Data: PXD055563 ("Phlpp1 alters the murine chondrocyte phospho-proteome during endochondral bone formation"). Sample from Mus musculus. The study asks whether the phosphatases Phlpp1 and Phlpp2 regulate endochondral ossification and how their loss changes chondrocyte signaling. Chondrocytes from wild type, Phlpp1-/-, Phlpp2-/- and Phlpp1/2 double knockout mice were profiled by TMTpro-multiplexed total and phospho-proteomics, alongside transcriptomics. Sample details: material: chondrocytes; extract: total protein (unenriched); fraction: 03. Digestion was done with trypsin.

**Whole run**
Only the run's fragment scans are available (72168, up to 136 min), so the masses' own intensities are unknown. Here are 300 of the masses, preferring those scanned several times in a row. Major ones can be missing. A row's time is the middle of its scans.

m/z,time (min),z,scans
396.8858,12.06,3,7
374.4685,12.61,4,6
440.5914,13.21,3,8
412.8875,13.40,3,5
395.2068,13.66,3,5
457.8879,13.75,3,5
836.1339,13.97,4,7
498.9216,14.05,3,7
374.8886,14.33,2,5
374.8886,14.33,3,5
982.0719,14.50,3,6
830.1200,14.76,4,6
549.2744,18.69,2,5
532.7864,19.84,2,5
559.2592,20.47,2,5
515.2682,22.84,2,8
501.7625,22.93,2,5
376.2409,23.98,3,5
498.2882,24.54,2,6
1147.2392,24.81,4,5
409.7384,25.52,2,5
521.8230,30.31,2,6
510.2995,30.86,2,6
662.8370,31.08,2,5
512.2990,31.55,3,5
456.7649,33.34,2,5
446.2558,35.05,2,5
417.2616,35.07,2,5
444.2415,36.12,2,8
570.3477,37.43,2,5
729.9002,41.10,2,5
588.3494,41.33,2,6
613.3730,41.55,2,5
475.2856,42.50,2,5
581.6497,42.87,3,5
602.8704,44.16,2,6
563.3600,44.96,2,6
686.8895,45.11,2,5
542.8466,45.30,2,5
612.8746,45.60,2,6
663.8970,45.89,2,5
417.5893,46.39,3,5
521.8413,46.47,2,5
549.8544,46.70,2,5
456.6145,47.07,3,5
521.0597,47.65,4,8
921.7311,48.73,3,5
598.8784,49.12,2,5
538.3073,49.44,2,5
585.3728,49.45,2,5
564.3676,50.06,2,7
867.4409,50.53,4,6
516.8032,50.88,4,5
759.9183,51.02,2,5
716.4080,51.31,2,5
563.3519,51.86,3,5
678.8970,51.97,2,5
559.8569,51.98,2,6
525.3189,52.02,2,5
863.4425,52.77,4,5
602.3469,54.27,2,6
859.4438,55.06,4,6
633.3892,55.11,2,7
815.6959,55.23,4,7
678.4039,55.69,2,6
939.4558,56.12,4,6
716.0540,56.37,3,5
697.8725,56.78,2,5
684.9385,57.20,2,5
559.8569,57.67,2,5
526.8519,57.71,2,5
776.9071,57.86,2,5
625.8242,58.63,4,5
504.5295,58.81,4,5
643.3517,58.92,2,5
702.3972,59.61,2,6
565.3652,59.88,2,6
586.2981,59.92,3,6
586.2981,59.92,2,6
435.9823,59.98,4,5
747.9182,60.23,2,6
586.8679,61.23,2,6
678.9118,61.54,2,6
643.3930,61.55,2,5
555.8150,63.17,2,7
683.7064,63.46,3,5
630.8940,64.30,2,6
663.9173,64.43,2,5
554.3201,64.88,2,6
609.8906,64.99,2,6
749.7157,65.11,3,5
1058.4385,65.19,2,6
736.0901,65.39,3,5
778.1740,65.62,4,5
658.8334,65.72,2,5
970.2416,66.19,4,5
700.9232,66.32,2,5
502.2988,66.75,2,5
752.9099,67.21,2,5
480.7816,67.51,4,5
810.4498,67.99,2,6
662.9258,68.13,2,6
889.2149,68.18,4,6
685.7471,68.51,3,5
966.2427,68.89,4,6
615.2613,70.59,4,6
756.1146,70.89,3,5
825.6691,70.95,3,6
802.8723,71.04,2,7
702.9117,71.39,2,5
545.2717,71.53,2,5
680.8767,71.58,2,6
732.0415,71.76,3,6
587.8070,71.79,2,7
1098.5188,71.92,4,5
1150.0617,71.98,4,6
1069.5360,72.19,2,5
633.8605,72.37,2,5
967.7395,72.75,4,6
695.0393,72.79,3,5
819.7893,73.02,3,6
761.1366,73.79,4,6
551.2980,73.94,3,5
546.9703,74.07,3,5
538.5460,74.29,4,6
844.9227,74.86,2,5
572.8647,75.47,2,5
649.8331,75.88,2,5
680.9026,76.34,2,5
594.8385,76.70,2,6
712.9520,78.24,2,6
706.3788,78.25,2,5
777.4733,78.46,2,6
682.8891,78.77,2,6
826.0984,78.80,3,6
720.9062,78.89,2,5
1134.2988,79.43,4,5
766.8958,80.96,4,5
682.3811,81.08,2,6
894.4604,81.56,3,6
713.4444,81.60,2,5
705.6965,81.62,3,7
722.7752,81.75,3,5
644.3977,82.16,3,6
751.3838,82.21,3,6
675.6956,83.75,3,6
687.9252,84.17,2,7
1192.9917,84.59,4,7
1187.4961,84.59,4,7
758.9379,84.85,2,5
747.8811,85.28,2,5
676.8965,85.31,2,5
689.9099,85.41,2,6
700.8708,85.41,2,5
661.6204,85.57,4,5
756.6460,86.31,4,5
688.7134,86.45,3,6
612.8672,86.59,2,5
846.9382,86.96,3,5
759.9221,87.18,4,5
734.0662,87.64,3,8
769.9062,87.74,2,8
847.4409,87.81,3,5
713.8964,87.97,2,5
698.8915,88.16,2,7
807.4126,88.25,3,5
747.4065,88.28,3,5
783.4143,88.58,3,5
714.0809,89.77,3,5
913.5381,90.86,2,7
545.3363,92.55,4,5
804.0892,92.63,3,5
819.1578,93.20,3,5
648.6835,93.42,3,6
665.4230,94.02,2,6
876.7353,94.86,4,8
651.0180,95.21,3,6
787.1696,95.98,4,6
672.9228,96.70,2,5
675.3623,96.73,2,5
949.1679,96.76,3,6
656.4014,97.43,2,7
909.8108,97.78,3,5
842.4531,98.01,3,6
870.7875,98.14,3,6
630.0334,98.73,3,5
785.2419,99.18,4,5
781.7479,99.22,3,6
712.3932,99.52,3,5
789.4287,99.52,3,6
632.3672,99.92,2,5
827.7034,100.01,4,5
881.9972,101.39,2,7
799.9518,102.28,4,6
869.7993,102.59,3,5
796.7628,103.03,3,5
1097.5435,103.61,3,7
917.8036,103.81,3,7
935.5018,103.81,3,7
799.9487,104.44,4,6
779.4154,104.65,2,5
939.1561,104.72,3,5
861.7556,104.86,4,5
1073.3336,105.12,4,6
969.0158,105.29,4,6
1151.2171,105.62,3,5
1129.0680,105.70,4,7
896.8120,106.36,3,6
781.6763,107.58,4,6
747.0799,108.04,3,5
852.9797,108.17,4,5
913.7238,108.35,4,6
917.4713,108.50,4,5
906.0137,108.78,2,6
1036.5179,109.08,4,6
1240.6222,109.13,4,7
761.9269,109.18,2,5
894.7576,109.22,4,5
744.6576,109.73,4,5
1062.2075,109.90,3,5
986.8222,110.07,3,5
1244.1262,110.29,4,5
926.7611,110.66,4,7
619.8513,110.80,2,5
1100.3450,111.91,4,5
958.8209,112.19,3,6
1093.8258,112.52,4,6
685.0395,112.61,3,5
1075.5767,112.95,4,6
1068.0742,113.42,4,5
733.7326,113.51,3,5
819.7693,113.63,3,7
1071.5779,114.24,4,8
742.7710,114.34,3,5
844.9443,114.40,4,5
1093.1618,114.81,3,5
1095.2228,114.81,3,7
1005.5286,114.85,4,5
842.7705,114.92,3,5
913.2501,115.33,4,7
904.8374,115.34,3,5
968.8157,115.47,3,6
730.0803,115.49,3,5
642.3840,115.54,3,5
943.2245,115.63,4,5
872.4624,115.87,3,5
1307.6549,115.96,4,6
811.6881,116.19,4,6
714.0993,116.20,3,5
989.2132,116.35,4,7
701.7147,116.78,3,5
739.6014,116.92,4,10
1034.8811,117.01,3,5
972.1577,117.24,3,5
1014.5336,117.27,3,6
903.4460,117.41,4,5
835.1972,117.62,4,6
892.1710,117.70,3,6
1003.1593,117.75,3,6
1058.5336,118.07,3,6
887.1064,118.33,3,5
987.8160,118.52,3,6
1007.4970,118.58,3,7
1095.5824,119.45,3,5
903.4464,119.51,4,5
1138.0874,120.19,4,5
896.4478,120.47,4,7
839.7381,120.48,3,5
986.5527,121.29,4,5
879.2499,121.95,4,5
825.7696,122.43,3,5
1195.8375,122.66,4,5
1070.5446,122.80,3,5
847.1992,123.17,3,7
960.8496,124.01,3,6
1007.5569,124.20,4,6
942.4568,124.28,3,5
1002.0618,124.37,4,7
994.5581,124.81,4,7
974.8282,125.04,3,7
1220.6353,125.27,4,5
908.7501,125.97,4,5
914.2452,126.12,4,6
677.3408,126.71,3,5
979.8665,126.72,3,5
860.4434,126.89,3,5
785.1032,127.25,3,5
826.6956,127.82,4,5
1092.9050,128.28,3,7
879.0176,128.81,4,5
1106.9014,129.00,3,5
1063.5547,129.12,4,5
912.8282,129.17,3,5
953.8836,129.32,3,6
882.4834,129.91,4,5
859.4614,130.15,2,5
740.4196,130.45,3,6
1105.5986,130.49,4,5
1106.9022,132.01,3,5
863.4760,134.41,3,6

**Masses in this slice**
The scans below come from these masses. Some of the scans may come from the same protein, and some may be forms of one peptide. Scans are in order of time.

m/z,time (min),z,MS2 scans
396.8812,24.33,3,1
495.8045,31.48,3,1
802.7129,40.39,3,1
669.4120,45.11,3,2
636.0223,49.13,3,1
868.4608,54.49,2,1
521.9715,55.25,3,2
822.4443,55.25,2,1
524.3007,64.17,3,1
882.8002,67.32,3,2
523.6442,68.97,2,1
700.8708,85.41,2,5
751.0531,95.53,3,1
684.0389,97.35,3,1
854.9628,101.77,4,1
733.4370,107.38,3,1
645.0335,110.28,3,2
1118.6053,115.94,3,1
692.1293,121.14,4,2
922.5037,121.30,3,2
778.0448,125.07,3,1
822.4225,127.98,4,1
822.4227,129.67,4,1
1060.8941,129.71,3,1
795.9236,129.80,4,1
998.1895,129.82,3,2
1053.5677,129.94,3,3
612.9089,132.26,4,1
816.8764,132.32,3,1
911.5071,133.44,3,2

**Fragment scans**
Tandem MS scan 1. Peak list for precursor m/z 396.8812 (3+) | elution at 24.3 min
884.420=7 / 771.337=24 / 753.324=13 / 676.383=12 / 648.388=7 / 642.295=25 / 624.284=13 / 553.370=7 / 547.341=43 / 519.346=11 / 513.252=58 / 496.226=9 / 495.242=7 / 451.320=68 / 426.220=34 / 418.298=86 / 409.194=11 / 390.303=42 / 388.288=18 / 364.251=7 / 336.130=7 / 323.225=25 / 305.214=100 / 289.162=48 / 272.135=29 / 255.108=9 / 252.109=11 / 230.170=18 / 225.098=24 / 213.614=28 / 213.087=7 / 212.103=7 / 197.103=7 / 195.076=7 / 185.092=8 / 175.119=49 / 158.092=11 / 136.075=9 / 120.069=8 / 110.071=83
Peptide: [+304.2071]-LEESHNR [confident]
Matched peaks: y1 at 175.119, y2 at 289.162, y3 at 426.220, y3^2 at 213.614, y4 at 513.252, y5 at 642.295, y6 at 771.337, b1 at 418.298, b2 at 547.341, b3 at 676.383, y1-NH3 at 158.092, y2-NH3 at 272.135, y3-NH3 at 409.194, y4-H2O at 495.242, y4-NH3 at 496.226, y5-H2O at 624.284, y6-H2O at 753.324, a1 at 390.303, a2 at 519.346, a3 at 648.388, internal SH-CO at 197.103, internal SH at 225.098, internal HN at 252.109, imm. H at 110.071, cleaved tag at 305.214

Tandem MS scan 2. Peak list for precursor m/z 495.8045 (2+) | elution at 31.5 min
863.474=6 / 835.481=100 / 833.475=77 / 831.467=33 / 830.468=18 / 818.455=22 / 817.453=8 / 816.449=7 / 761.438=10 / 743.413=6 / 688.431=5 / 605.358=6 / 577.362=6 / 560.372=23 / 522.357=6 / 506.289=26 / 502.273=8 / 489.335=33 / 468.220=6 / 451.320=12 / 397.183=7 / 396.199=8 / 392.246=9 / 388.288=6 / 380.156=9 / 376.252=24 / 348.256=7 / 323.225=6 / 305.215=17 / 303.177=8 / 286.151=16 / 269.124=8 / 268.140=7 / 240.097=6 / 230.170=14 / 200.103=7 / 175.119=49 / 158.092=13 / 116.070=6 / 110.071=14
Peptide: [+304.2071]-ALAQAGR [probable]
Matched peaks: y1 at 175.119, y3 at 303.177, y5 at 502.273, b1 at 376.252, b2 at 489.335, b3 at 560.372, b4 at 688.431, y1-NH3 at 158.092, y3-NH3 at 286.151, a1 at 348.256, cleaved tag at 305.215

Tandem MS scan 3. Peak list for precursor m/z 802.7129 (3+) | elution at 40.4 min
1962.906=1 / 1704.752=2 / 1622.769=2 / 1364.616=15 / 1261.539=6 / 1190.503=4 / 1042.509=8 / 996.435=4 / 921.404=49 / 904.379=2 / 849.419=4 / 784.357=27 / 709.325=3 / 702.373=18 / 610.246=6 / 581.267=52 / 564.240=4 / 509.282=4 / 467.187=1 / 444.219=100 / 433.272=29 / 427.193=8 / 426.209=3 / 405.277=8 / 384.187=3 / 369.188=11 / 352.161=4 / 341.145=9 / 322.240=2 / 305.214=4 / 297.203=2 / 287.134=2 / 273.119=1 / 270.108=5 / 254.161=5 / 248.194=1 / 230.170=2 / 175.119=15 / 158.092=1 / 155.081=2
Peptide: [+304.2071]-QPGDPGADPRDPDPGADPGDR [probable]
Matched peaks: y1 at 175.119, y4 at 444.219, y8 at 784.357, y10 at 996.435, y13 at 1364.616, y17 at 1704.752, b1 at 433.272, b4 at 702.373, b8 at 1042.509, b13 at 1622.769, b17 at 1962.906, y1-NH3 at 158.092, y2-NH3 at 273.119, y4-H2O at 426.209, y4-NH3 at 427.193, a1 at 405.277, internal PG at 155.081, internal PR at 254.161, internal PGD at 270.108, internal DPGA at 341.145, internal DPR at 369.188, internal PRDPD at 581.267, cleaved tag at 305.214

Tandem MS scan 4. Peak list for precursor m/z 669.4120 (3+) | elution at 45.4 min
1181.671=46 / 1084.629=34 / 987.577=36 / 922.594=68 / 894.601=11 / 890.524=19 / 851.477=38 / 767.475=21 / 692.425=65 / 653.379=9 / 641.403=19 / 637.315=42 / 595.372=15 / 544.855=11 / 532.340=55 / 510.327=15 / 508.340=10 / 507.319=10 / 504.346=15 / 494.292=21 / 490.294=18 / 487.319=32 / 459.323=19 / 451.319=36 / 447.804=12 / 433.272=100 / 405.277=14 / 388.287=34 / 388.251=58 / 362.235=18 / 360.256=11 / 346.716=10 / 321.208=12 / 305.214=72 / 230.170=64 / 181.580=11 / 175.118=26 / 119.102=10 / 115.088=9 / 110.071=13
Peptide: [+304.2071]-GQK[+304.2071]PPPTPSGK[+304.2071] [confident]
Matched peaks: y1 at 451.319, y2 at 508.340, y3 at 595.372, y4 at 692.425, y4^2 at 346.716, y6 at 890.524, y7 at 987.577, y7^2 at 494.292, y8 at 1084.629, b1 at 362.235, b2 at 490.294, b3 at 922.594, b4^2 at 510.327, a3 at 894.601, cleaved tag at 305.214

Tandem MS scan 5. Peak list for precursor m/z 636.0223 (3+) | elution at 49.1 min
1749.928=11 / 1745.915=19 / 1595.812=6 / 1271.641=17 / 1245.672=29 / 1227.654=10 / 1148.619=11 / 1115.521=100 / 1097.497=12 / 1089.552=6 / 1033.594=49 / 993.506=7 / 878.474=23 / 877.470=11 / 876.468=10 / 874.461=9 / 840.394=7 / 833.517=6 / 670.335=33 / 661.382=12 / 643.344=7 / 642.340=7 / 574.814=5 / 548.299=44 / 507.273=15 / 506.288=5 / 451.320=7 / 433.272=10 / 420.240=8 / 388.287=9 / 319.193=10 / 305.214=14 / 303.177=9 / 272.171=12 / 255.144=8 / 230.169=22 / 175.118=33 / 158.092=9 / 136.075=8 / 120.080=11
Peptide: [+304.2071]-QDLPN[+0.9840]AEEK[+304.2071]PR [confident]
Matched peaks: y1 at 175.118, y2 at 272.171, y4 at 833.517, y6 at 1033.594, y7 at 1148.619, y7^2 at 574.814, y8 at 1245.672, b1 at 433.272, b2 at 548.299, b3 at 661.382, y1-NH3 at 158.092, y2-NH3 at 255.144, y8-H2O at 1227.654, cleaved tag at 305.214

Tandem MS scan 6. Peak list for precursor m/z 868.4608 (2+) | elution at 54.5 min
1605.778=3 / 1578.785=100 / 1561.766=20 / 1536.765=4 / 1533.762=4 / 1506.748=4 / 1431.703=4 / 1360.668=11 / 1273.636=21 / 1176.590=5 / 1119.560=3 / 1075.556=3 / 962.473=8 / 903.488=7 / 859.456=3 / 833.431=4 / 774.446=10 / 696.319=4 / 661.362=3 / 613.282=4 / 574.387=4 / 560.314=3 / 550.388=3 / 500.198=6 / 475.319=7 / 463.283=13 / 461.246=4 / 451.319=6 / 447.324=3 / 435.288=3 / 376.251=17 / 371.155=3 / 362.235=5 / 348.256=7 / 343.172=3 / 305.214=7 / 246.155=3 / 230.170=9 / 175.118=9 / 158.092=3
Peptide: [+304.2071]-ASPGSEELTVTNAR [confident]
Matched peaks: y1 at 175.118, y2 at 246.155, y4 at 461.246, y5 at 560.314, y6 at 661.362, y7 at 774.446, y8 at 903.488, y10 at 1119.560, y12 at 1273.636, y13 at 1360.668, b1 at 376.251, b2 at 463.283, b6 at 833.431, b7 at 962.473, b8 at 1075.556, y1-NH3 at 158.092, y3-NH3 at 343.172, a1 at 348.256, a2 at 435.288, p-H2O^2 at 859.456, internal PGSE at 371.155, internal PGSEE at 500.198, internal PGSEEL at 613.282, cleaved tag at 305.214

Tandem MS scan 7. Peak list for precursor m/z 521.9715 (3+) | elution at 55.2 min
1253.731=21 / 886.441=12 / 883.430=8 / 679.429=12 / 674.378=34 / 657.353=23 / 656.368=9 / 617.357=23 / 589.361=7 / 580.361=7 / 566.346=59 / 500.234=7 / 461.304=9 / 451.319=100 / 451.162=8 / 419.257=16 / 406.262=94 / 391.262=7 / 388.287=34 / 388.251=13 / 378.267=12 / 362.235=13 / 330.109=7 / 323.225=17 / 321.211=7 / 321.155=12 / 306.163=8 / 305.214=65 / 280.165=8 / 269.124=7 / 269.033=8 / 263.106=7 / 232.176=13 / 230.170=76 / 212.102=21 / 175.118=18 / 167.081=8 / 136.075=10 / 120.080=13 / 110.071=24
Peptide: [+304.2071]-TPNGPNIDK[+304.2071] [confident]
Matched peaks: y1 at 451.319, y2 at 566.346, y3 at 679.429, b1 at 406.262, b3 at 617.357, b4 at 674.378, b4-H2O at 656.368, b4-NH3 at 657.353, a1 at 378.267, a3 at 589.361, internal PN at 212.102, internal PNG at 269.124, cleaved tag at 305.214

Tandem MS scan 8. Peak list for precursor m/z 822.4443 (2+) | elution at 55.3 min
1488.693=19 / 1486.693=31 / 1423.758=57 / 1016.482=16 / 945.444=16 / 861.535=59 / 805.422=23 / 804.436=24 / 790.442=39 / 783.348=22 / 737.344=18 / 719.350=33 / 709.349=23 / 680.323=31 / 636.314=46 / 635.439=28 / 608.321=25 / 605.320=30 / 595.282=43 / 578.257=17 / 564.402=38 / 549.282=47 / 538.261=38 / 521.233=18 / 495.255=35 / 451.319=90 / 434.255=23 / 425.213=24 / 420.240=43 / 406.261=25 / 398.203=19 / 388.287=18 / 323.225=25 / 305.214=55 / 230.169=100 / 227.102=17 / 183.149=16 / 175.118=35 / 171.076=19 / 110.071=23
Peptide: [+304.2071]-EDSM[+15.9949]PEALK[+304.2071] [confident]
Matched peaks: y1 at 451.319, y2 at 564.402, y3 at 635.439, y5 at 861.535, b1 at 434.255, b2 at 549.282, b3 at 636.314, b4 at 783.348, b4-CH4SO at 719.350, b6-CH4SO at 945.444, b7-CH4SO at 1016.482, a1 at 406.261, a3 at 608.321, p-CH4SO^2 at 790.442, cleaved tag at 305.214

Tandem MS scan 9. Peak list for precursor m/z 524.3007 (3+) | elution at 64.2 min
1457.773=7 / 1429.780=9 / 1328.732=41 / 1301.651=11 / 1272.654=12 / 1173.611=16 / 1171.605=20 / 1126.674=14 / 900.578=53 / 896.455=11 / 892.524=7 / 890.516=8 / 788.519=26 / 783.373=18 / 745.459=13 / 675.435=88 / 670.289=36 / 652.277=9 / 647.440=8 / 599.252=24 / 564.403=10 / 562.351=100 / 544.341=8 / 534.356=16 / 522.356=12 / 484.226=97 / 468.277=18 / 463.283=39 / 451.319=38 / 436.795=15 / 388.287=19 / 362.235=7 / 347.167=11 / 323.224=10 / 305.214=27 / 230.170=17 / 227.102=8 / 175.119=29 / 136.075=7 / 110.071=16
Peptide: [+304.2071]-GTVIIIAN[+0.9840]HGDR [confident]
Matched peaks: y1 at 175.119, y3 at 347.167, y4 at 484.226, y5 at 599.252, y6 at 670.289, y7 at 783.373, y8 at 896.455, b1 at 362.235, b2 at 463.283, b3 at 562.351, b4 at 675.435, b5 at 788.519, y6-H2O at 652.277, b3-H2O at 544.341, a3 at 534.356, a4 at 647.440, imm. H at 110.071, cleaved tag at 305.214

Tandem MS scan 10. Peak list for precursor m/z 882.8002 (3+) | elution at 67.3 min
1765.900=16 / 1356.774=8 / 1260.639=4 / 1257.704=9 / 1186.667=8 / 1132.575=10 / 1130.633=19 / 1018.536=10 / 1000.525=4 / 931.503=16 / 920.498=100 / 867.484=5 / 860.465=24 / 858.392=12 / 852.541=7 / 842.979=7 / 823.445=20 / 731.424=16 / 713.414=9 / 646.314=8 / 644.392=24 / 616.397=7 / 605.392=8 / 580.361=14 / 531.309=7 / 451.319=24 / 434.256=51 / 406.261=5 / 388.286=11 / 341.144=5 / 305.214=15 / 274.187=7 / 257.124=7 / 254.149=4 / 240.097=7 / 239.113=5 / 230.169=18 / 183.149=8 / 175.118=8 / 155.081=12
Peptide: [+304.2071]-EPLSEASNQQQPLPGGEEK[+304.2071] [confident]
Matched peaks: y1 at 451.319, y2 at 580.361, y5 at 823.445, y6 at 920.498, y8 at 1130.633, b1 at 434.256, b2 at 531.309, b3 at 644.392, b4 at 731.424, b5 at 860.465, b6 at 931.503, b7 at 1018.536, b8 at 1132.575, b9 at 1260.639, b4-H2O at 713.414, b7-H2O at 1000.525, a1 at 406.261, a3 at 616.397, internal PG at 155.081, internal QQ at 257.124, internal PGGE at 341.144, cleaved tag at 305.214

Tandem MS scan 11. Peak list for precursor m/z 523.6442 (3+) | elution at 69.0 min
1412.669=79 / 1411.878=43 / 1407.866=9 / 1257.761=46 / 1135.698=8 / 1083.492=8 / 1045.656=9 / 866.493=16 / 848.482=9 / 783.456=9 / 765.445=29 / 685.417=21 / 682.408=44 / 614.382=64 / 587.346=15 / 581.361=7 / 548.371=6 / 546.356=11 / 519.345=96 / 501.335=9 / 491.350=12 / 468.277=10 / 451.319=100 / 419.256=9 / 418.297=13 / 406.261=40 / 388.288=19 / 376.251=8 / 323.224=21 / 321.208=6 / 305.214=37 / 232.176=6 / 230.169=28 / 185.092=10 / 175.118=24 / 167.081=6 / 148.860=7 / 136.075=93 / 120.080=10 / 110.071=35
Peptide: [+304.2071]-TIYTTAYK[+304.2071] [confident]
Matched peaks: y1 at 451.319, y2 at 614.382, y3 at 685.417, b1 at 406.261, b2 at 519.345, b3 at 682.408, b4 at 783.456, b2-H2O at 501.335, b4-H2O at 765.445, b5-H2O at 866.493, a2 at 491.350, imm. Y at 136.075, cleaved tag at 305.214

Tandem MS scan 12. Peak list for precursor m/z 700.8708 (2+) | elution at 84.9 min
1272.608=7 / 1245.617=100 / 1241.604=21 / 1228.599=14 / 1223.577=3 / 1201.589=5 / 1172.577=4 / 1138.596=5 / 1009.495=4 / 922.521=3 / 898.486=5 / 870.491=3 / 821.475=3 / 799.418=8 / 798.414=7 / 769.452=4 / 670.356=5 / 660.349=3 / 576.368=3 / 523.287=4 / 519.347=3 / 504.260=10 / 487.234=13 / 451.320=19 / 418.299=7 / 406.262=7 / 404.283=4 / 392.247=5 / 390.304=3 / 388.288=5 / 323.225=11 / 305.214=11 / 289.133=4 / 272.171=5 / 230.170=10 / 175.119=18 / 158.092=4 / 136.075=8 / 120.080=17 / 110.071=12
Peptide: [+304.2071]-SMFAGVPTMR [confident]
Matched peaks: y1 at 175.119, y4 at 504.260, y6 at 660.349, y9 at 1009.495, b1 at 392.247, b2 at 523.287, b3 at 670.356, b5 at 798.414, y1-NH3 at 158.092, y2-NH3 at 289.133, y4-NH3 at 487.234, imm. F at 120.080, cleaved tag at 305.214

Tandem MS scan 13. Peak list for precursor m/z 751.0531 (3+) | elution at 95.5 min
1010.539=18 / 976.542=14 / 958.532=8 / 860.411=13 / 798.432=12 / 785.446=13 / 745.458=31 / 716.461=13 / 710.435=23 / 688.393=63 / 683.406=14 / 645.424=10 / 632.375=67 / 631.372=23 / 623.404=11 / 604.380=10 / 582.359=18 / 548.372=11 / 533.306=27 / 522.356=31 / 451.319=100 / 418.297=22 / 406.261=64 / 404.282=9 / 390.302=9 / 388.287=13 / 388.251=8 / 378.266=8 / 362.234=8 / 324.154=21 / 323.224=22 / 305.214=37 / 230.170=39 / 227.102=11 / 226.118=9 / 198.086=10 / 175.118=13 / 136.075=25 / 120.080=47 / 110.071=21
Peptide: [+304.2071]-PMVISSGMQSMDTMK[+304.2071] [confident]
Matched peaks: y1 at 451.319, y2 at 582.359, y3 at 683.406, y4 at 798.432, b2 at 533.306, b3 at 632.375, b4 at 745.458, b7 at 976.542, b7-H2O at 958.532, a3 at 604.380, cleaved tag at 305.214

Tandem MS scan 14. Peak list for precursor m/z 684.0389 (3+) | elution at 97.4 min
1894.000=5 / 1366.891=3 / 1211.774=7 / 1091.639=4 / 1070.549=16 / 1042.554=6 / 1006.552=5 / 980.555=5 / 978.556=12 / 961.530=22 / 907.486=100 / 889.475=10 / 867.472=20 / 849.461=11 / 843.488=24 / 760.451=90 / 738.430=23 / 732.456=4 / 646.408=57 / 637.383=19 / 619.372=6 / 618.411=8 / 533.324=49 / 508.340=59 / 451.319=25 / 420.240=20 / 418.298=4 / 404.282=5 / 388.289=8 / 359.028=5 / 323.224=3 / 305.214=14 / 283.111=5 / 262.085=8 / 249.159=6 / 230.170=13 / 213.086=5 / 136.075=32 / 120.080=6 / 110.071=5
Peptide: [+304.2071]-DLLNM[+15.9949]YIETEGK[+304.2071] [confident]
Matched peaks: y1 at 451.319, y2 at 508.340, y3 at 637.383, y4 at 738.430, y5 at 867.472, y6 at 980.555, b1 at 420.240, b2 at 533.324, b3 at 646.408, b4 at 760.451, b5 at 907.486, b6 at 1070.549, y3-H2O at 619.372, y5-H2O at 849.461, b5-CH4SO at 843.488, b5-H2O at 889.475, b6-CH4SO at 1006.552, a3 at 618.411, a4 at 732.456, a6 at 1042.554, internal NM[+15.9949] at 262.085, imm. Y at 136.075, cleaved tag at 305.214

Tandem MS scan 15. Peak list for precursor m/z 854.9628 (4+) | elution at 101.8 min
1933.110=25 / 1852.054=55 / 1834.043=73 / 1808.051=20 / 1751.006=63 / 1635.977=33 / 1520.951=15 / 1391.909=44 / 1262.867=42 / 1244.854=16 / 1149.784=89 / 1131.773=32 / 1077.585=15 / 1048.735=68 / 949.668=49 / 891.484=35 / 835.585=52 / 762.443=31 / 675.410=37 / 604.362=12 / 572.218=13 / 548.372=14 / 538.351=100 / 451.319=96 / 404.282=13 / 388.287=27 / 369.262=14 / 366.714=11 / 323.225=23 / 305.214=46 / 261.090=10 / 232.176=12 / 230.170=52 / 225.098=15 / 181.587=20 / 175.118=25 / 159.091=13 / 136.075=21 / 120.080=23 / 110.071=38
Peptide: [+304.2071]-K[+304.2071]VLVTIEEDDTVMEESVESHSK[+304.2071] [confident]
Matched peaks: y1 at 451.319, y2 at 538.351, y3 at 675.410, y4 at 762.443, y5 at 891.484, y7 at 1077.585, b1^2 at 369.262, b3 at 949.668, b4 at 1048.735, b5 at 1149.784, b6 at 1262.867, b7 at 1391.909, b8 at 1520.951, b9 at 1635.977, b10 at 1751.006, b11 at 1852.054, b5-H2O at 1131.773, b6-H2O at 1244.854, b11-H2O at 1834.043, b12-H2O at 1933.110, internal SH at 225.098, internal ME at 261.090, imm. H at 110.071, cleaved tag at 305.214

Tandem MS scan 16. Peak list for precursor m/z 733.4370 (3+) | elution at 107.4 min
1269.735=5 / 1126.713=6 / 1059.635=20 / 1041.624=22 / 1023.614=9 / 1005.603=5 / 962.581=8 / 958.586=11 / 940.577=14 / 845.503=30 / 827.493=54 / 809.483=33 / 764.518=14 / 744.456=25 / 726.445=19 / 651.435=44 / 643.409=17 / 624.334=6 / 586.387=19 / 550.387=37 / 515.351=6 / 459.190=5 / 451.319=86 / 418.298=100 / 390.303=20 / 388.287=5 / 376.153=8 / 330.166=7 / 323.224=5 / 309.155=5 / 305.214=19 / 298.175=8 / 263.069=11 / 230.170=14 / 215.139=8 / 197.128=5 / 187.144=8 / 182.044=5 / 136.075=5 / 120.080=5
Peptide: [+304.2071]-IPAGTTLTLDM[+15.9949]LTVK[+304.2071] [confident]
Matched peaks: y1 at 451.319, y2 at 550.387, y3 at 651.435, y4 at 764.518, b1 at 418.298, b2 at 515.351, b3 at 586.387, b4 at 643.409, b5 at 744.456, b6 at 845.503, b7 at 958.586, b8 at 1059.635, y6-CH4SO at 962.581, b5-H2O at 726.445, b6-H2O at 827.493, b7-H2O at 940.577, b8-H2O at 1041.624, b10-H2O at 1269.735, a1 at 390.303, internal TL-CO at 187.144, internal TL-H2O at 197.128, internal TL at 215.139, internal DM[+15.9949] at 263.069, internal TLD at 330.166, internal LDM[+15.9949] at 376.153, cleaved tag at 305.214

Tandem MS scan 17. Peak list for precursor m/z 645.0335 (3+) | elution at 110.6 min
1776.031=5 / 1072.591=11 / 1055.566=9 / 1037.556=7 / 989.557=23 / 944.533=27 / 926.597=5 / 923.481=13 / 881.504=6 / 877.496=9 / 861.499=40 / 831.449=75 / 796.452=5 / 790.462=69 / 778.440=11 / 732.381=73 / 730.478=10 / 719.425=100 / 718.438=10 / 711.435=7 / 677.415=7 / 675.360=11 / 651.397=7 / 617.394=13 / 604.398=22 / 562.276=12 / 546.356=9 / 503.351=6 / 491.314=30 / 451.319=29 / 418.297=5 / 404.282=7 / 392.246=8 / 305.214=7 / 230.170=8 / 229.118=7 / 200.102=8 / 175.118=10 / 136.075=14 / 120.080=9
Peptide: [+304.2071]-SVLDAAQIVGLNC[+57.0215]LR [confident]
Matched peaks: y1 at 175.118, y4 at 562.276, y5 at 675.360, y6 at 732.381, y7 at 831.449, y8 at 944.533, y9 at 1072.591, b1 at 392.246, b2 at 491.314, b3 at 604.398, b4 at 719.425, b5 at 790.462, b6 at 861.499, b7 at 989.557, y9-NH3 at 1055.566, internal AQ at 200.102, internal LD at 229.118, cleaved tag at 305.214
Probably mixed in: [+304.2071]-AVAALLTIPEAEK[+304.2071] (3+), giving y1 at 451.319, b3 at 546.356, b4 at 617.394, y3 at 651.397, b5 at 730.478, y5 at 877.496

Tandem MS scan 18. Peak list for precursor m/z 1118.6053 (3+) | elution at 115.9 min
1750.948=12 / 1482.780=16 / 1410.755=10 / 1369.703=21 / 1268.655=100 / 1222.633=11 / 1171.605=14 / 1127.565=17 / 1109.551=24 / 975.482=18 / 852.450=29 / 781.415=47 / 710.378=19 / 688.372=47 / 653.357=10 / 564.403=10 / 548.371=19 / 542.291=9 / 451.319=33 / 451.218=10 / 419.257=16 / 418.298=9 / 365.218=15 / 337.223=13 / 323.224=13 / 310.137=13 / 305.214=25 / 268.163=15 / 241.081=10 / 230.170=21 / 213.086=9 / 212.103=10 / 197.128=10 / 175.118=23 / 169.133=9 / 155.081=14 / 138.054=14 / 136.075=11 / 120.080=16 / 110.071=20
Peptide: [+304.2071]-NFSGAASTSLLGPPPGLLTPPVATDLSQNAR [probable]
Matched peaks: y1 at 175.118, y6 at 688.372, y9 at 975.482, y11 at 1171.605, y12 at 1268.655, y13 at 1369.703, y14 at 1482.780, b1 at 419.257, b3 at 653.357, b4 at 710.378, b5 at 781.415, b6 at 852.450, b9 at 1127.565, b12 at 1410.755, b9-H2O at 1109.551, b10-H2O at 1222.633, internal GP at 155.081, internal PV-CO at 169.133, internal PV at 197.128, internal LGP at 268.163, internal LGPP at 365.218, imm. F at 120.080, cleaved tag at 305.214

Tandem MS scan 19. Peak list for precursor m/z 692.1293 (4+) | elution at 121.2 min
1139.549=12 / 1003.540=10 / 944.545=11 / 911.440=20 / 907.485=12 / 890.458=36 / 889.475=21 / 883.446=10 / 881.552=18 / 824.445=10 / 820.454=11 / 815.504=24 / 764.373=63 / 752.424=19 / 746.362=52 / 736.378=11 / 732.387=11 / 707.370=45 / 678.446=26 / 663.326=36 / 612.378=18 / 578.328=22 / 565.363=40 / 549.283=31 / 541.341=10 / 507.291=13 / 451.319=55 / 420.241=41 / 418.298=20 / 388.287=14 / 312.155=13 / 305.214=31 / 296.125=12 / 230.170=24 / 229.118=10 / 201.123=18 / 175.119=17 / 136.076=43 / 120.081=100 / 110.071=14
Peptide: [+304.2071]-N[+0.9840]ENTFLDLTVQQIEHLNK[+304.2071] [confident]
Matched peaks: y1 at 451.319, y2 at 565.363, y3 at 678.446, y4 at 815.504, y5 at 944.545, b1 at 420.241, b2 at 549.283, b3 at 663.326, b4 at 764.373, b5 at 911.440, b7 at 1139.549, b4-H2O at 746.362, a4 at 736.378, a5 at 883.446, internal TV at 201.123, internal LD at 229.118, imm. H at 110.071, imm. F at 120.081, cleaved tag at 305.214

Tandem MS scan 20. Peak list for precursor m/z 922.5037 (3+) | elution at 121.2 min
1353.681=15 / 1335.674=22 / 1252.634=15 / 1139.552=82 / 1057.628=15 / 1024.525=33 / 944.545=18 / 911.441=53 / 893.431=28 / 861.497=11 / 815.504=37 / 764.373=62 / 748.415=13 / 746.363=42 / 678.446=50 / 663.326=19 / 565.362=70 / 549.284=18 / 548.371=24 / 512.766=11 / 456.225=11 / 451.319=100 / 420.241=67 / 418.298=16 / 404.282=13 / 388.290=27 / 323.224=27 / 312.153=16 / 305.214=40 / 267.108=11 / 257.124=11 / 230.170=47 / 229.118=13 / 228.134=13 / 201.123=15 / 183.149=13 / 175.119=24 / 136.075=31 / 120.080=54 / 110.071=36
The same neutral mass as scan 19, at another charge and at about the same time. Shared peaks include scan 19's b4, b5, b7, y1, y2, y3, y4 and y5.
Peptide: [+304.2071]-N[+0.9840]ENTFLDLTVQQIEHLNK[+304.2071] [confident]
Matched peaks: y1 at 451.319, y2 at 565.362, y3 at 678.446, y4 at 815.504, y5 at 944.545, y6 at 1057.628, b1 at 420.241, b2 at 549.284, b3 at 663.326, b4 at 764.373, b5 at 911.441, b6 at 1024.525, b7 at 1139.552, b8 at 1252.634, b9 at 1353.681, b4-H2O at 746.363, b5-H2O at 893.431, b9-H2O at 1335.674, internal TV at 201.123, internal VQ at 228.134, internal LD at 229.118, internal QQ at 257.124, internal EH at 267.108, imm. H at 110.071, imm. F at 120.080, cleaved tag at 305.214

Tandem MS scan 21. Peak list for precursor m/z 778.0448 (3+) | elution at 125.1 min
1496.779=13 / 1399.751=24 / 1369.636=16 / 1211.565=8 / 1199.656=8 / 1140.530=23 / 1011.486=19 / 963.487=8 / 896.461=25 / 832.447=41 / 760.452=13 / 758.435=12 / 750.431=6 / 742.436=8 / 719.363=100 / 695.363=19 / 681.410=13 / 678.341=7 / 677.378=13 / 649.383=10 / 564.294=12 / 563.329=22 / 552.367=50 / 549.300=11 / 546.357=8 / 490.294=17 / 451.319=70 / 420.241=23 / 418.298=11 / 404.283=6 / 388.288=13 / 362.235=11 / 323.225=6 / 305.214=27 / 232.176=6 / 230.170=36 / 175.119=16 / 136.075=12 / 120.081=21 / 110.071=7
Peptide: [+304.2071]-GQNDLMGTAEDFADQFLR [confident]
Matched peaks: y1 at 175.119, y4 at 563.329, y7 at 896.461, y8 at 1011.486, y9 at 1140.530, y10 at 1211.565, y12 at 1369.636, b1 at 362.235, b2 at 490.294, b4 at 719.363, b5 at 832.447, b6 at 963.487, imm. F at 120.081, cleaved tag at 305.214

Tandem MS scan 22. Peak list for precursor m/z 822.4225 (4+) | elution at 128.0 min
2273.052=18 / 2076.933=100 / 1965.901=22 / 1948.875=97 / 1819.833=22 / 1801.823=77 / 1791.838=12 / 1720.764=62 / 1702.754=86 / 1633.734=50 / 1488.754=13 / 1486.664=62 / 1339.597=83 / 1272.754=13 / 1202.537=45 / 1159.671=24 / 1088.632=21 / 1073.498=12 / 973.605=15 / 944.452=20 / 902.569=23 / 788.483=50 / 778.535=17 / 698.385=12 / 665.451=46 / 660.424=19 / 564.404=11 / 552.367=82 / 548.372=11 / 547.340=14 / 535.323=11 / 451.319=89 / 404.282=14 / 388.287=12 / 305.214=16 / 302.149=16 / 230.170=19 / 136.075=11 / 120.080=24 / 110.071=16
Peptide: [+304.2071]-VMYMDEEHFFSVEQITAM[+15.9949]LLTK[+304.2071] [confident]
Matched peaks: y1 at 451.319, y2 at 552.367, y3 at 665.451, y4 at 778.535, b1 at 404.282, b2 at 535.323, b3 at 698.385, b5 at 944.452, b6 at 1073.498, b7 at 1202.537, b8 at 1339.597, b9 at 1486.664, b10 at 1633.734, b11 at 1720.764, b12 at 1819.833, b13 at 1948.875, b14 at 2076.933, b11-H2O at 1702.754, b12-H2O at 1801.823, b16-H2O at 2273.052, a12 at 1791.838, imm. H at 110.071, imm. F at 120.080, imm. Y at 136.075, cleaved tag at 305.214

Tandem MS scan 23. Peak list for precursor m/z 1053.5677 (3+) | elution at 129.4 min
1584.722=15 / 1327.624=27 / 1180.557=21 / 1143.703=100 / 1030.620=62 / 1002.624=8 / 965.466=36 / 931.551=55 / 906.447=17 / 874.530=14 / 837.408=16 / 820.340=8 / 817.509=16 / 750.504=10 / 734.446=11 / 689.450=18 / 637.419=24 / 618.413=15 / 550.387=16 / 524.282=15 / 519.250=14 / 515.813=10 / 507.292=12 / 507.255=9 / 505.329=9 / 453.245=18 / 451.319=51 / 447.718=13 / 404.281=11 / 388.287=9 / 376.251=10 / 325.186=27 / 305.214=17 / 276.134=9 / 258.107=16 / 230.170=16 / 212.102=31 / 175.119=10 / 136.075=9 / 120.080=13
Peptide: [+304.2071]-AMSQDGASQFQEVILQELELSVK[+304.2071] [confident]
Matched peaks: y1 at 451.319, y2 at 550.387, y3 at 637.419, y4 at 750.504, b1 at 376.251, b2 at 507.292, b5 at 837.408, b7 at 965.466, b9 at 1180.557, b10 at 1327.624, b12 at 1584.722, imm. F at 120.080, cleaved tag at 305.214

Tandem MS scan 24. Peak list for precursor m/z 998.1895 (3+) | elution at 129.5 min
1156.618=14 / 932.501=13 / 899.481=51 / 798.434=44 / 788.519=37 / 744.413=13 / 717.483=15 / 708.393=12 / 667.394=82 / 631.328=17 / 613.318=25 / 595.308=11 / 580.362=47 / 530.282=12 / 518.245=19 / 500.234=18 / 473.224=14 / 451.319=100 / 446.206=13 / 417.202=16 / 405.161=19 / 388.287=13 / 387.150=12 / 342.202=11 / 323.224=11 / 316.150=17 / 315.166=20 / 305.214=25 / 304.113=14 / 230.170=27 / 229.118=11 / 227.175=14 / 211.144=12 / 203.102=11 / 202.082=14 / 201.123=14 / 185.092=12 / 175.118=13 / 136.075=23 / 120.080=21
Peptide: TTSDLLLVMSNLYSLNAGSLTMSEK[+304.2071] [probable]
Matched peaks: y1 at 451.319, y2 at 580.362, y3 at 667.394, y4 at 798.434, y5 at 899.481, y8 at 1156.618, b2 at 203.102, b4 at 405.161, b5 at 518.245, b6 at 631.328, b7 at 744.413, b2-H2O at 185.092, b4-H2O at 387.150, b5-H2O at 500.234, b6-H2O at 613.318, internal SL at 201.123, internal SN at 202.082, internal LL at 227.175, internal DL at 229.118, internal TSD at 304.113, internal SNL at 315.166, internal SDL at 316.150, internal DLL at 342.202, internal MSNL at 446.206, imm. Y at 136.075, cleaved tag at 305.214

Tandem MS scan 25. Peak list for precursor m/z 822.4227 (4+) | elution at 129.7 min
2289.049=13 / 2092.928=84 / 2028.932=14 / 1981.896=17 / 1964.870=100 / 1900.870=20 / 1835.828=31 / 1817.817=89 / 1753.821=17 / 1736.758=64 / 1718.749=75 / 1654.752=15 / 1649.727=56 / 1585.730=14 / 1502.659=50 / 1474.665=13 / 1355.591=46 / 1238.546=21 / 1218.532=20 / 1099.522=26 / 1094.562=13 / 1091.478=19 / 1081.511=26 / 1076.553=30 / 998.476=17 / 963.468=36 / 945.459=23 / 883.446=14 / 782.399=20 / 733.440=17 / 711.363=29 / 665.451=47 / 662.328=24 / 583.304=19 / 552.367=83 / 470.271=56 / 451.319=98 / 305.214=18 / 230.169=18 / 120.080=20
Same precursor as scan 22, but 2 min later. A modification may sit on another residue here, which would move the fragments between the two sites. Shared peaks include scan 22's y1, y2 and y3.
Peptide: [+304.2071]-VM[+15.9949]YMDEEHFFSVEQITAMLLTK[+304.2071] [possible] / [+304.2071]-VMYM[+15.9949]DEEHFFSVEQITAMLLTK[+304.2071] [possible]
Same sequence; the site is what is uncertain.
Matched peaks for the leading candidate: y1 at 451.319, y2 at 552.367, y3 at 665.451, b7 at 1218.532, b8 at 1355.591, b9 at 1502.659, b10 at 1649.727, b11 at 1736.758, b12 at 1835.828, b13 at 1964.870, b14 at 2092.928, b10-CH4SO at 1585.730, b11-H2O at 1718.749, b12-H2O at 1817.817, b13-CH4SO at 1900.870, b14-CH4SO at 2028.932, b16-H2O at 2289.049, a9 at 1474.665, imm. F at 120.080, cleaved tag at 305.214

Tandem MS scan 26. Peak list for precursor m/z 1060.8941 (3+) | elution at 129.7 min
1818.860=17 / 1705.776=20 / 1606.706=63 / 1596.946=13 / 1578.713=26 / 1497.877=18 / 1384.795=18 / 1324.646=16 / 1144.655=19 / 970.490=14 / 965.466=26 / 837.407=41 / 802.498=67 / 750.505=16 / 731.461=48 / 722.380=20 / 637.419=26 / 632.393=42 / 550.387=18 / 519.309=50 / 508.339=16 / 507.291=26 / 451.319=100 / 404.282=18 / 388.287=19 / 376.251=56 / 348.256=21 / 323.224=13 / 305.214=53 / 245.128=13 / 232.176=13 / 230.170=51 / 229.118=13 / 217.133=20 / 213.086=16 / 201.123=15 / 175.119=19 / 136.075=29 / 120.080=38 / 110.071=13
Compared with scan 23, the neutral mass is about 21.98 Da heavier. Shared peaks include scan 23's b1, b2, b5, b7, y1, y2, y3 and y4. Shifted by that mass: that scan's b12 to 1606.706.
Peptide: [+304.2071]-AMSQDGASQFQEVILQELELSVK[+304.2071] and a sodium ion in place of a proton (+21.982 Da), position not fixed by the fragments [probable]
Matched peaks: y1 at 451.319, y2 at 550.387, y3 at 637.419, y4 at 750.505, b1 at 376.251, b2 at 507.291, b4 at 722.380, b5 at 837.407, b7 at 965.466, b12 at 1606.706, b13 at 1705.776, b14 at 1818.860, a1 at 348.256, a12 at 1578.713, internal LS at 201.123, imm. F at 120.080, cleaved tag at 305.214

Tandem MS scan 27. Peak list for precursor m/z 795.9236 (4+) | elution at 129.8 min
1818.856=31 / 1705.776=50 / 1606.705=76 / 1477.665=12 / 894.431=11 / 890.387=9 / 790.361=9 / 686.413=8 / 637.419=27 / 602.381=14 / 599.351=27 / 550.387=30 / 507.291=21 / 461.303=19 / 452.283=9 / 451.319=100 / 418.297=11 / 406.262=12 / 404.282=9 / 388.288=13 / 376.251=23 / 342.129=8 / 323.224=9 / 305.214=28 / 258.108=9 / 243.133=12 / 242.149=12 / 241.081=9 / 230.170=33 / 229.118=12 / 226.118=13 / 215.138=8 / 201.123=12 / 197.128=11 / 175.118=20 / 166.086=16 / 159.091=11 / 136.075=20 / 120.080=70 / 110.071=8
Peptide: [+304.2071]-AMSQDGASQFQEVILQELELSVK[+304.2071], carrying a sodium ion in place of a proton (+21.982 Da) at an undetermined site [possible]
Matched peaks: y1 at 451.319, y2 at 550.387, y3 at 637.419, b1 at 376.251, b2 at 507.291, b6 at 894.431, b12 at 1606.705, b13 at 1705.776, b14 at 1818.856, internal LS at 201.123, internal EL-CO at 215.138, internal LQ at 242.149, internal EL at 243.133, internal QE at 258.108, imm. F at 120.080, cleaved tag at 305.214

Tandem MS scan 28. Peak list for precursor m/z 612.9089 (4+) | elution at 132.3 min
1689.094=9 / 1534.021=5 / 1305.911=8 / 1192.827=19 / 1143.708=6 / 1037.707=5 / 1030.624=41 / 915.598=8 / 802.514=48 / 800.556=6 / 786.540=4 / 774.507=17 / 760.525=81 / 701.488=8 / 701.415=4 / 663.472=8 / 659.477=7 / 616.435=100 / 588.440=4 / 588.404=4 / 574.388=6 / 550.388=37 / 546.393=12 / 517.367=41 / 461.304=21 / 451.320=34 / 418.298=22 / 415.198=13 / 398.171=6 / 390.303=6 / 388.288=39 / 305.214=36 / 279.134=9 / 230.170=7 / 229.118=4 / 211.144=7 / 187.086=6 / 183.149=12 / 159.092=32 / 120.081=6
Peptide: [+304.2071]-IVVWLDLLK[+304.2071]PIVK[+304.2071] [confident]
Matched peaks: y1 at 451.320, y2 at 550.388, y3 at 663.472, y4 at 760.525, y5 at 1192.827, y6 at 1305.911, y8 at 1534.021, b1 at 418.298, b2 at 517.367, b3 at 616.435, b4 at 802.514, b5 at 915.598, b6 at 1030.624, b7 at 1143.708, b9 at 1689.094, y5-NH3^2 at 588.404, y7-NH3^2 at 701.488, a1 at 390.303, a3 at 588.440, internal PI-CO at 183.149, internal PI at 211.144, internal LD at 229.118, internal WLD at 415.198, internal LK[+304.2071] at 546.393, internal LLK[+304.2071] at 659.477, internal DLLK[+304.2071] at 774.507, imm. W at 159.092, cleaved tag at 305.214

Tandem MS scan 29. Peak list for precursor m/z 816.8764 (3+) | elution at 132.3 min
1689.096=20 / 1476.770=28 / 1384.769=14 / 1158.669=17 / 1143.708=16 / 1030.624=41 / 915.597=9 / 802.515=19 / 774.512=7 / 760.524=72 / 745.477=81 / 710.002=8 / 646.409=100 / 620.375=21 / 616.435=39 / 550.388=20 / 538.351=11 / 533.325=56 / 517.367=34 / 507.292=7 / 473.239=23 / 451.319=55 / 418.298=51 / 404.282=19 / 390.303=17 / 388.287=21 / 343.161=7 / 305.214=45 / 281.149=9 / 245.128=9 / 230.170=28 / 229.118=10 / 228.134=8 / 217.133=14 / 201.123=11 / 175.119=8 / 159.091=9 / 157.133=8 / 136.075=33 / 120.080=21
The same neutral mass as scan 28, at another charge and at about the same time. The peaks in common include that scan's b4, b5, b6, b7, b9, y1, y2 and y4.
Peptide: [+304.2071]-IVVWLDLLK[+304.2071]PIVK[+304.2071] [confident]
Matched peaks: y1 at 451.319, y2 at 550.388, y4 at 760.524, y7^2 at 710.002, b1 at 418.298, b2 at 517.367, b3 at 616.435, b4 at 802.515, b5 at 915.597, b6 at 1030.624, b7 at 1143.708, b9 at 1689.096, a1 at 390.303, internal LD-CO at 201.123, internal LD at 229.118, imm. W at 159.091, cleaved tag at 305.214

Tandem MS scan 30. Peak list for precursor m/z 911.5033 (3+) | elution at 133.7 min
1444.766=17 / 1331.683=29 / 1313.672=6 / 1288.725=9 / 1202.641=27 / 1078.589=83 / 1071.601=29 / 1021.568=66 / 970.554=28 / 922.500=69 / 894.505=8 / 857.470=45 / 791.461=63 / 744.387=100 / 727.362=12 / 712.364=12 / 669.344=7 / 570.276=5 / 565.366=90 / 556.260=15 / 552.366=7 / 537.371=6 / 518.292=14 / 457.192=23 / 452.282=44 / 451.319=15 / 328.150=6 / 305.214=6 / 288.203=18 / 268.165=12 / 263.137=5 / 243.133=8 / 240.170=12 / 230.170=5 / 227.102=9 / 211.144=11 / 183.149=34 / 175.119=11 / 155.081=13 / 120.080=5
Peptide: [+304.2071]-FIPEMVGPILEMTLIPETELR [confident]
Matched peaks: y1 at 175.119, y2 at 288.203, y4 at 518.292, y6 at 744.387, y7 at 857.470, y8 at 970.554, y9 at 1071.601, y10 at 1202.641, y11 at 1331.683, y12 at 1444.766, b1 at 452.282, b2 at 565.366, b4 at 791.461, b5 at 922.500, b6 at 1021.568, b7 at 1078.589, b9 at 1288.725, y6-NH3 at 727.362, y11-H2O at 1313.672, a2 at 537.371, a5 at 894.505, internal GP at 155.081, internal IP-CO at 183.149, internal IP at 211.144, internal PE at 227.102, internal LE at 243.133, internal GPI at 268.165, internal PET at 328.150, internal PETE at 457.192, internal PETEL at 570.276, imm. F at 120.080, cleaved tag at 305.214

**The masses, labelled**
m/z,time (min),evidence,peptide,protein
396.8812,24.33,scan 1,[+304.2071]-LEESHNR,Ccar2
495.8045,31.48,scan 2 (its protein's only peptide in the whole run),[+304.2071]-ALAQAGR,Mknk1 (rests on one peptide)
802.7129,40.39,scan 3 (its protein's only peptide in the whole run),[+304.2071]-QPGDPGADPRDPDPGADPGDR,Akap17a (rests on one peptide)
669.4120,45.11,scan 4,[+304.2071]-GQK[+304.2071]PPPTPSGK[+304.2071],Farp1
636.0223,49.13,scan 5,[+304.2071]-QDLPN[+0.9840]AEEK[+304.2071]PR,Hsph1
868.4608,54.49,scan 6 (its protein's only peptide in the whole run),[+304.2071]-ASPGSEELTVTNAR,Kifc1 (rests on one peptide)
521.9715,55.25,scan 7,[+304.2071]-TPNGPNIDK[+304.2071],Hsph1
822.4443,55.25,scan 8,[+304.2071]-EDSM[+15.9949]PEALK[+304.2071],Farp1
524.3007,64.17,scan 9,[+304.2071]-GTVIIIAN[+0.9840]HGDR,Ugp2
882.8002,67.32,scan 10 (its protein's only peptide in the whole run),[+304.2071]-EPLSEASNQQQPLPGGEEK[+304.2071],Anln (rests on one peptide)
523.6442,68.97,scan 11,[+304.2071]-TIYTTAYK[+304.2071],Dock1
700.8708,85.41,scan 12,[+304.2071]-SMFAGVPTMR,Surf4
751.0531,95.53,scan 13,[+304.2071]-PMVISSGMQSMDTMK[+304.2071],Nans
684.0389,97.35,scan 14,[+304.2071]-DLLNM[+15.9949]YIETEGK[+304.2071],Hsph1
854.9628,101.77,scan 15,[+304.2071]-K[+304.2071]VLVTIEEDDTVMEESVESHSK[+304.2071],Nans
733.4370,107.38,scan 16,[+304.2071]-IPAGTTLTLDM[+15.9949]LTVK[+304.2071],Nans
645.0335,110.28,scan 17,[+304.2071]-SVLDAAQIVGLNC[+57.0215]LR,Hsph1
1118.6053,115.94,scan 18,[+304.2071]-NFSGAASTSLLGPPPGLLTPPVATDLSQNAR,Ccar2
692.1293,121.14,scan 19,[+304.2071]-N[+0.9840]ENTFLDLTVQQIEHLNK[+304.2071],Ugp2
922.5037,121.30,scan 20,[+304.2071]-N[+0.9840]ENTFLDLTVQQIEHLNK[+304.2071],Ugp2
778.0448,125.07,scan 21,[+304.2071]-GQNDLMGTAEDFADQFLR,Surf4
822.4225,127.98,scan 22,[+304.2071]-VMYMDEEHFFSVEQITAM[+15.9949]LLTK[+304.2071],Hsph1
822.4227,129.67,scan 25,[+304.2071]-VM[+15.9949]YMDEEHFFSVEQITAMLLTK[+304.2071] (site uncertain),Hsph1
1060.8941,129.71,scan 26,[+304.2071]-AMSQDGASQFQEVILQELELSVK[+304.2071] + a sodium ion in place of a proton (+21.982 Da) (site open),Ugp2
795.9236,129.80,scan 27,[+304.2071]-AMSQDGASQFQEVILQELELSVK[+304.2071] + a sodium ion in place of a proton (+21.982 Da) (site open) (only a guess),"Ugp2, if the peptide is right"
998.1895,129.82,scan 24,TTSDLLLVMSNLYSLNAGSLTMSEK[+304.2071],Ugp2
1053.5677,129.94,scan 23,[+304.2071]-AMSQDGASQFQEVILQELELSVK[+304.2071],Ugp2
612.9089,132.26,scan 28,[+304.2071]-IVVWLDLLK[+304.2071]PIVK[+304.2071],Farp1
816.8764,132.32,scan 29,[+304.2071]-IVVWLDLLK[+304.2071]PIVK[+304.2071],Farp1
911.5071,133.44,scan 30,[+304.2071]-FIPEMVGPILEMTLIPETELR,Dock1

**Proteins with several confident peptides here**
- Scans 1 and 18: 2 peptides of Cell cycle and apoptosis regulator protein 2 (Ccar2, Q8VDP4). These scans cover residues 17-47 and 839-845 of its 922 residues.
- Scans 4, 8, 28 and 29: 3 peptides of FERM, ARHGEF and pleckstrin domain-containing protein 1 (Farp1, F8VPU2). These scans cover residues 28-38, 91-103 and 575-583 of its 1048 residues.
- Scans 5, 7, 14, 17, 22 and 25: 5 peptides of Heat shock protein 105 kDa (Hsph1, Q61699). These scans cover residues 103-124, 155-169, 186-196, 610-621 and 816-824 of its 858 residues.
- Scans 9, 19, 20, 23, 24 and 26: 4 peptides of UTP--glucose-1-phosphate uridylyltransferase (Ugp2, Q91ZJ5). These scans cover residues 11-33, 134-151, 397-421 and 474-485 of its 508 residues. Scan 27 may belong here too.
- Scans 11 and 30: 2 peptides of Dedicator of cytokinesis protein 1 (Dock1, Q8BUR4). These scans cover residues 1080-1100 and 1462-1469 of its 1865 residues.
- Scans 12 and 21: 2 peptides of Surfeit locus protein 4 (Surf4, Q64310). These scans cover residues 2-19 and 140-149 of its 269 residues.
- Scans 13, 15 and 16: 3 peptides of N-acetylneuraminate-9-phosphate synthase (Nans, Q99J77). These scans cover residues 152-166, 301-315 and 334-355 of its 359 residues.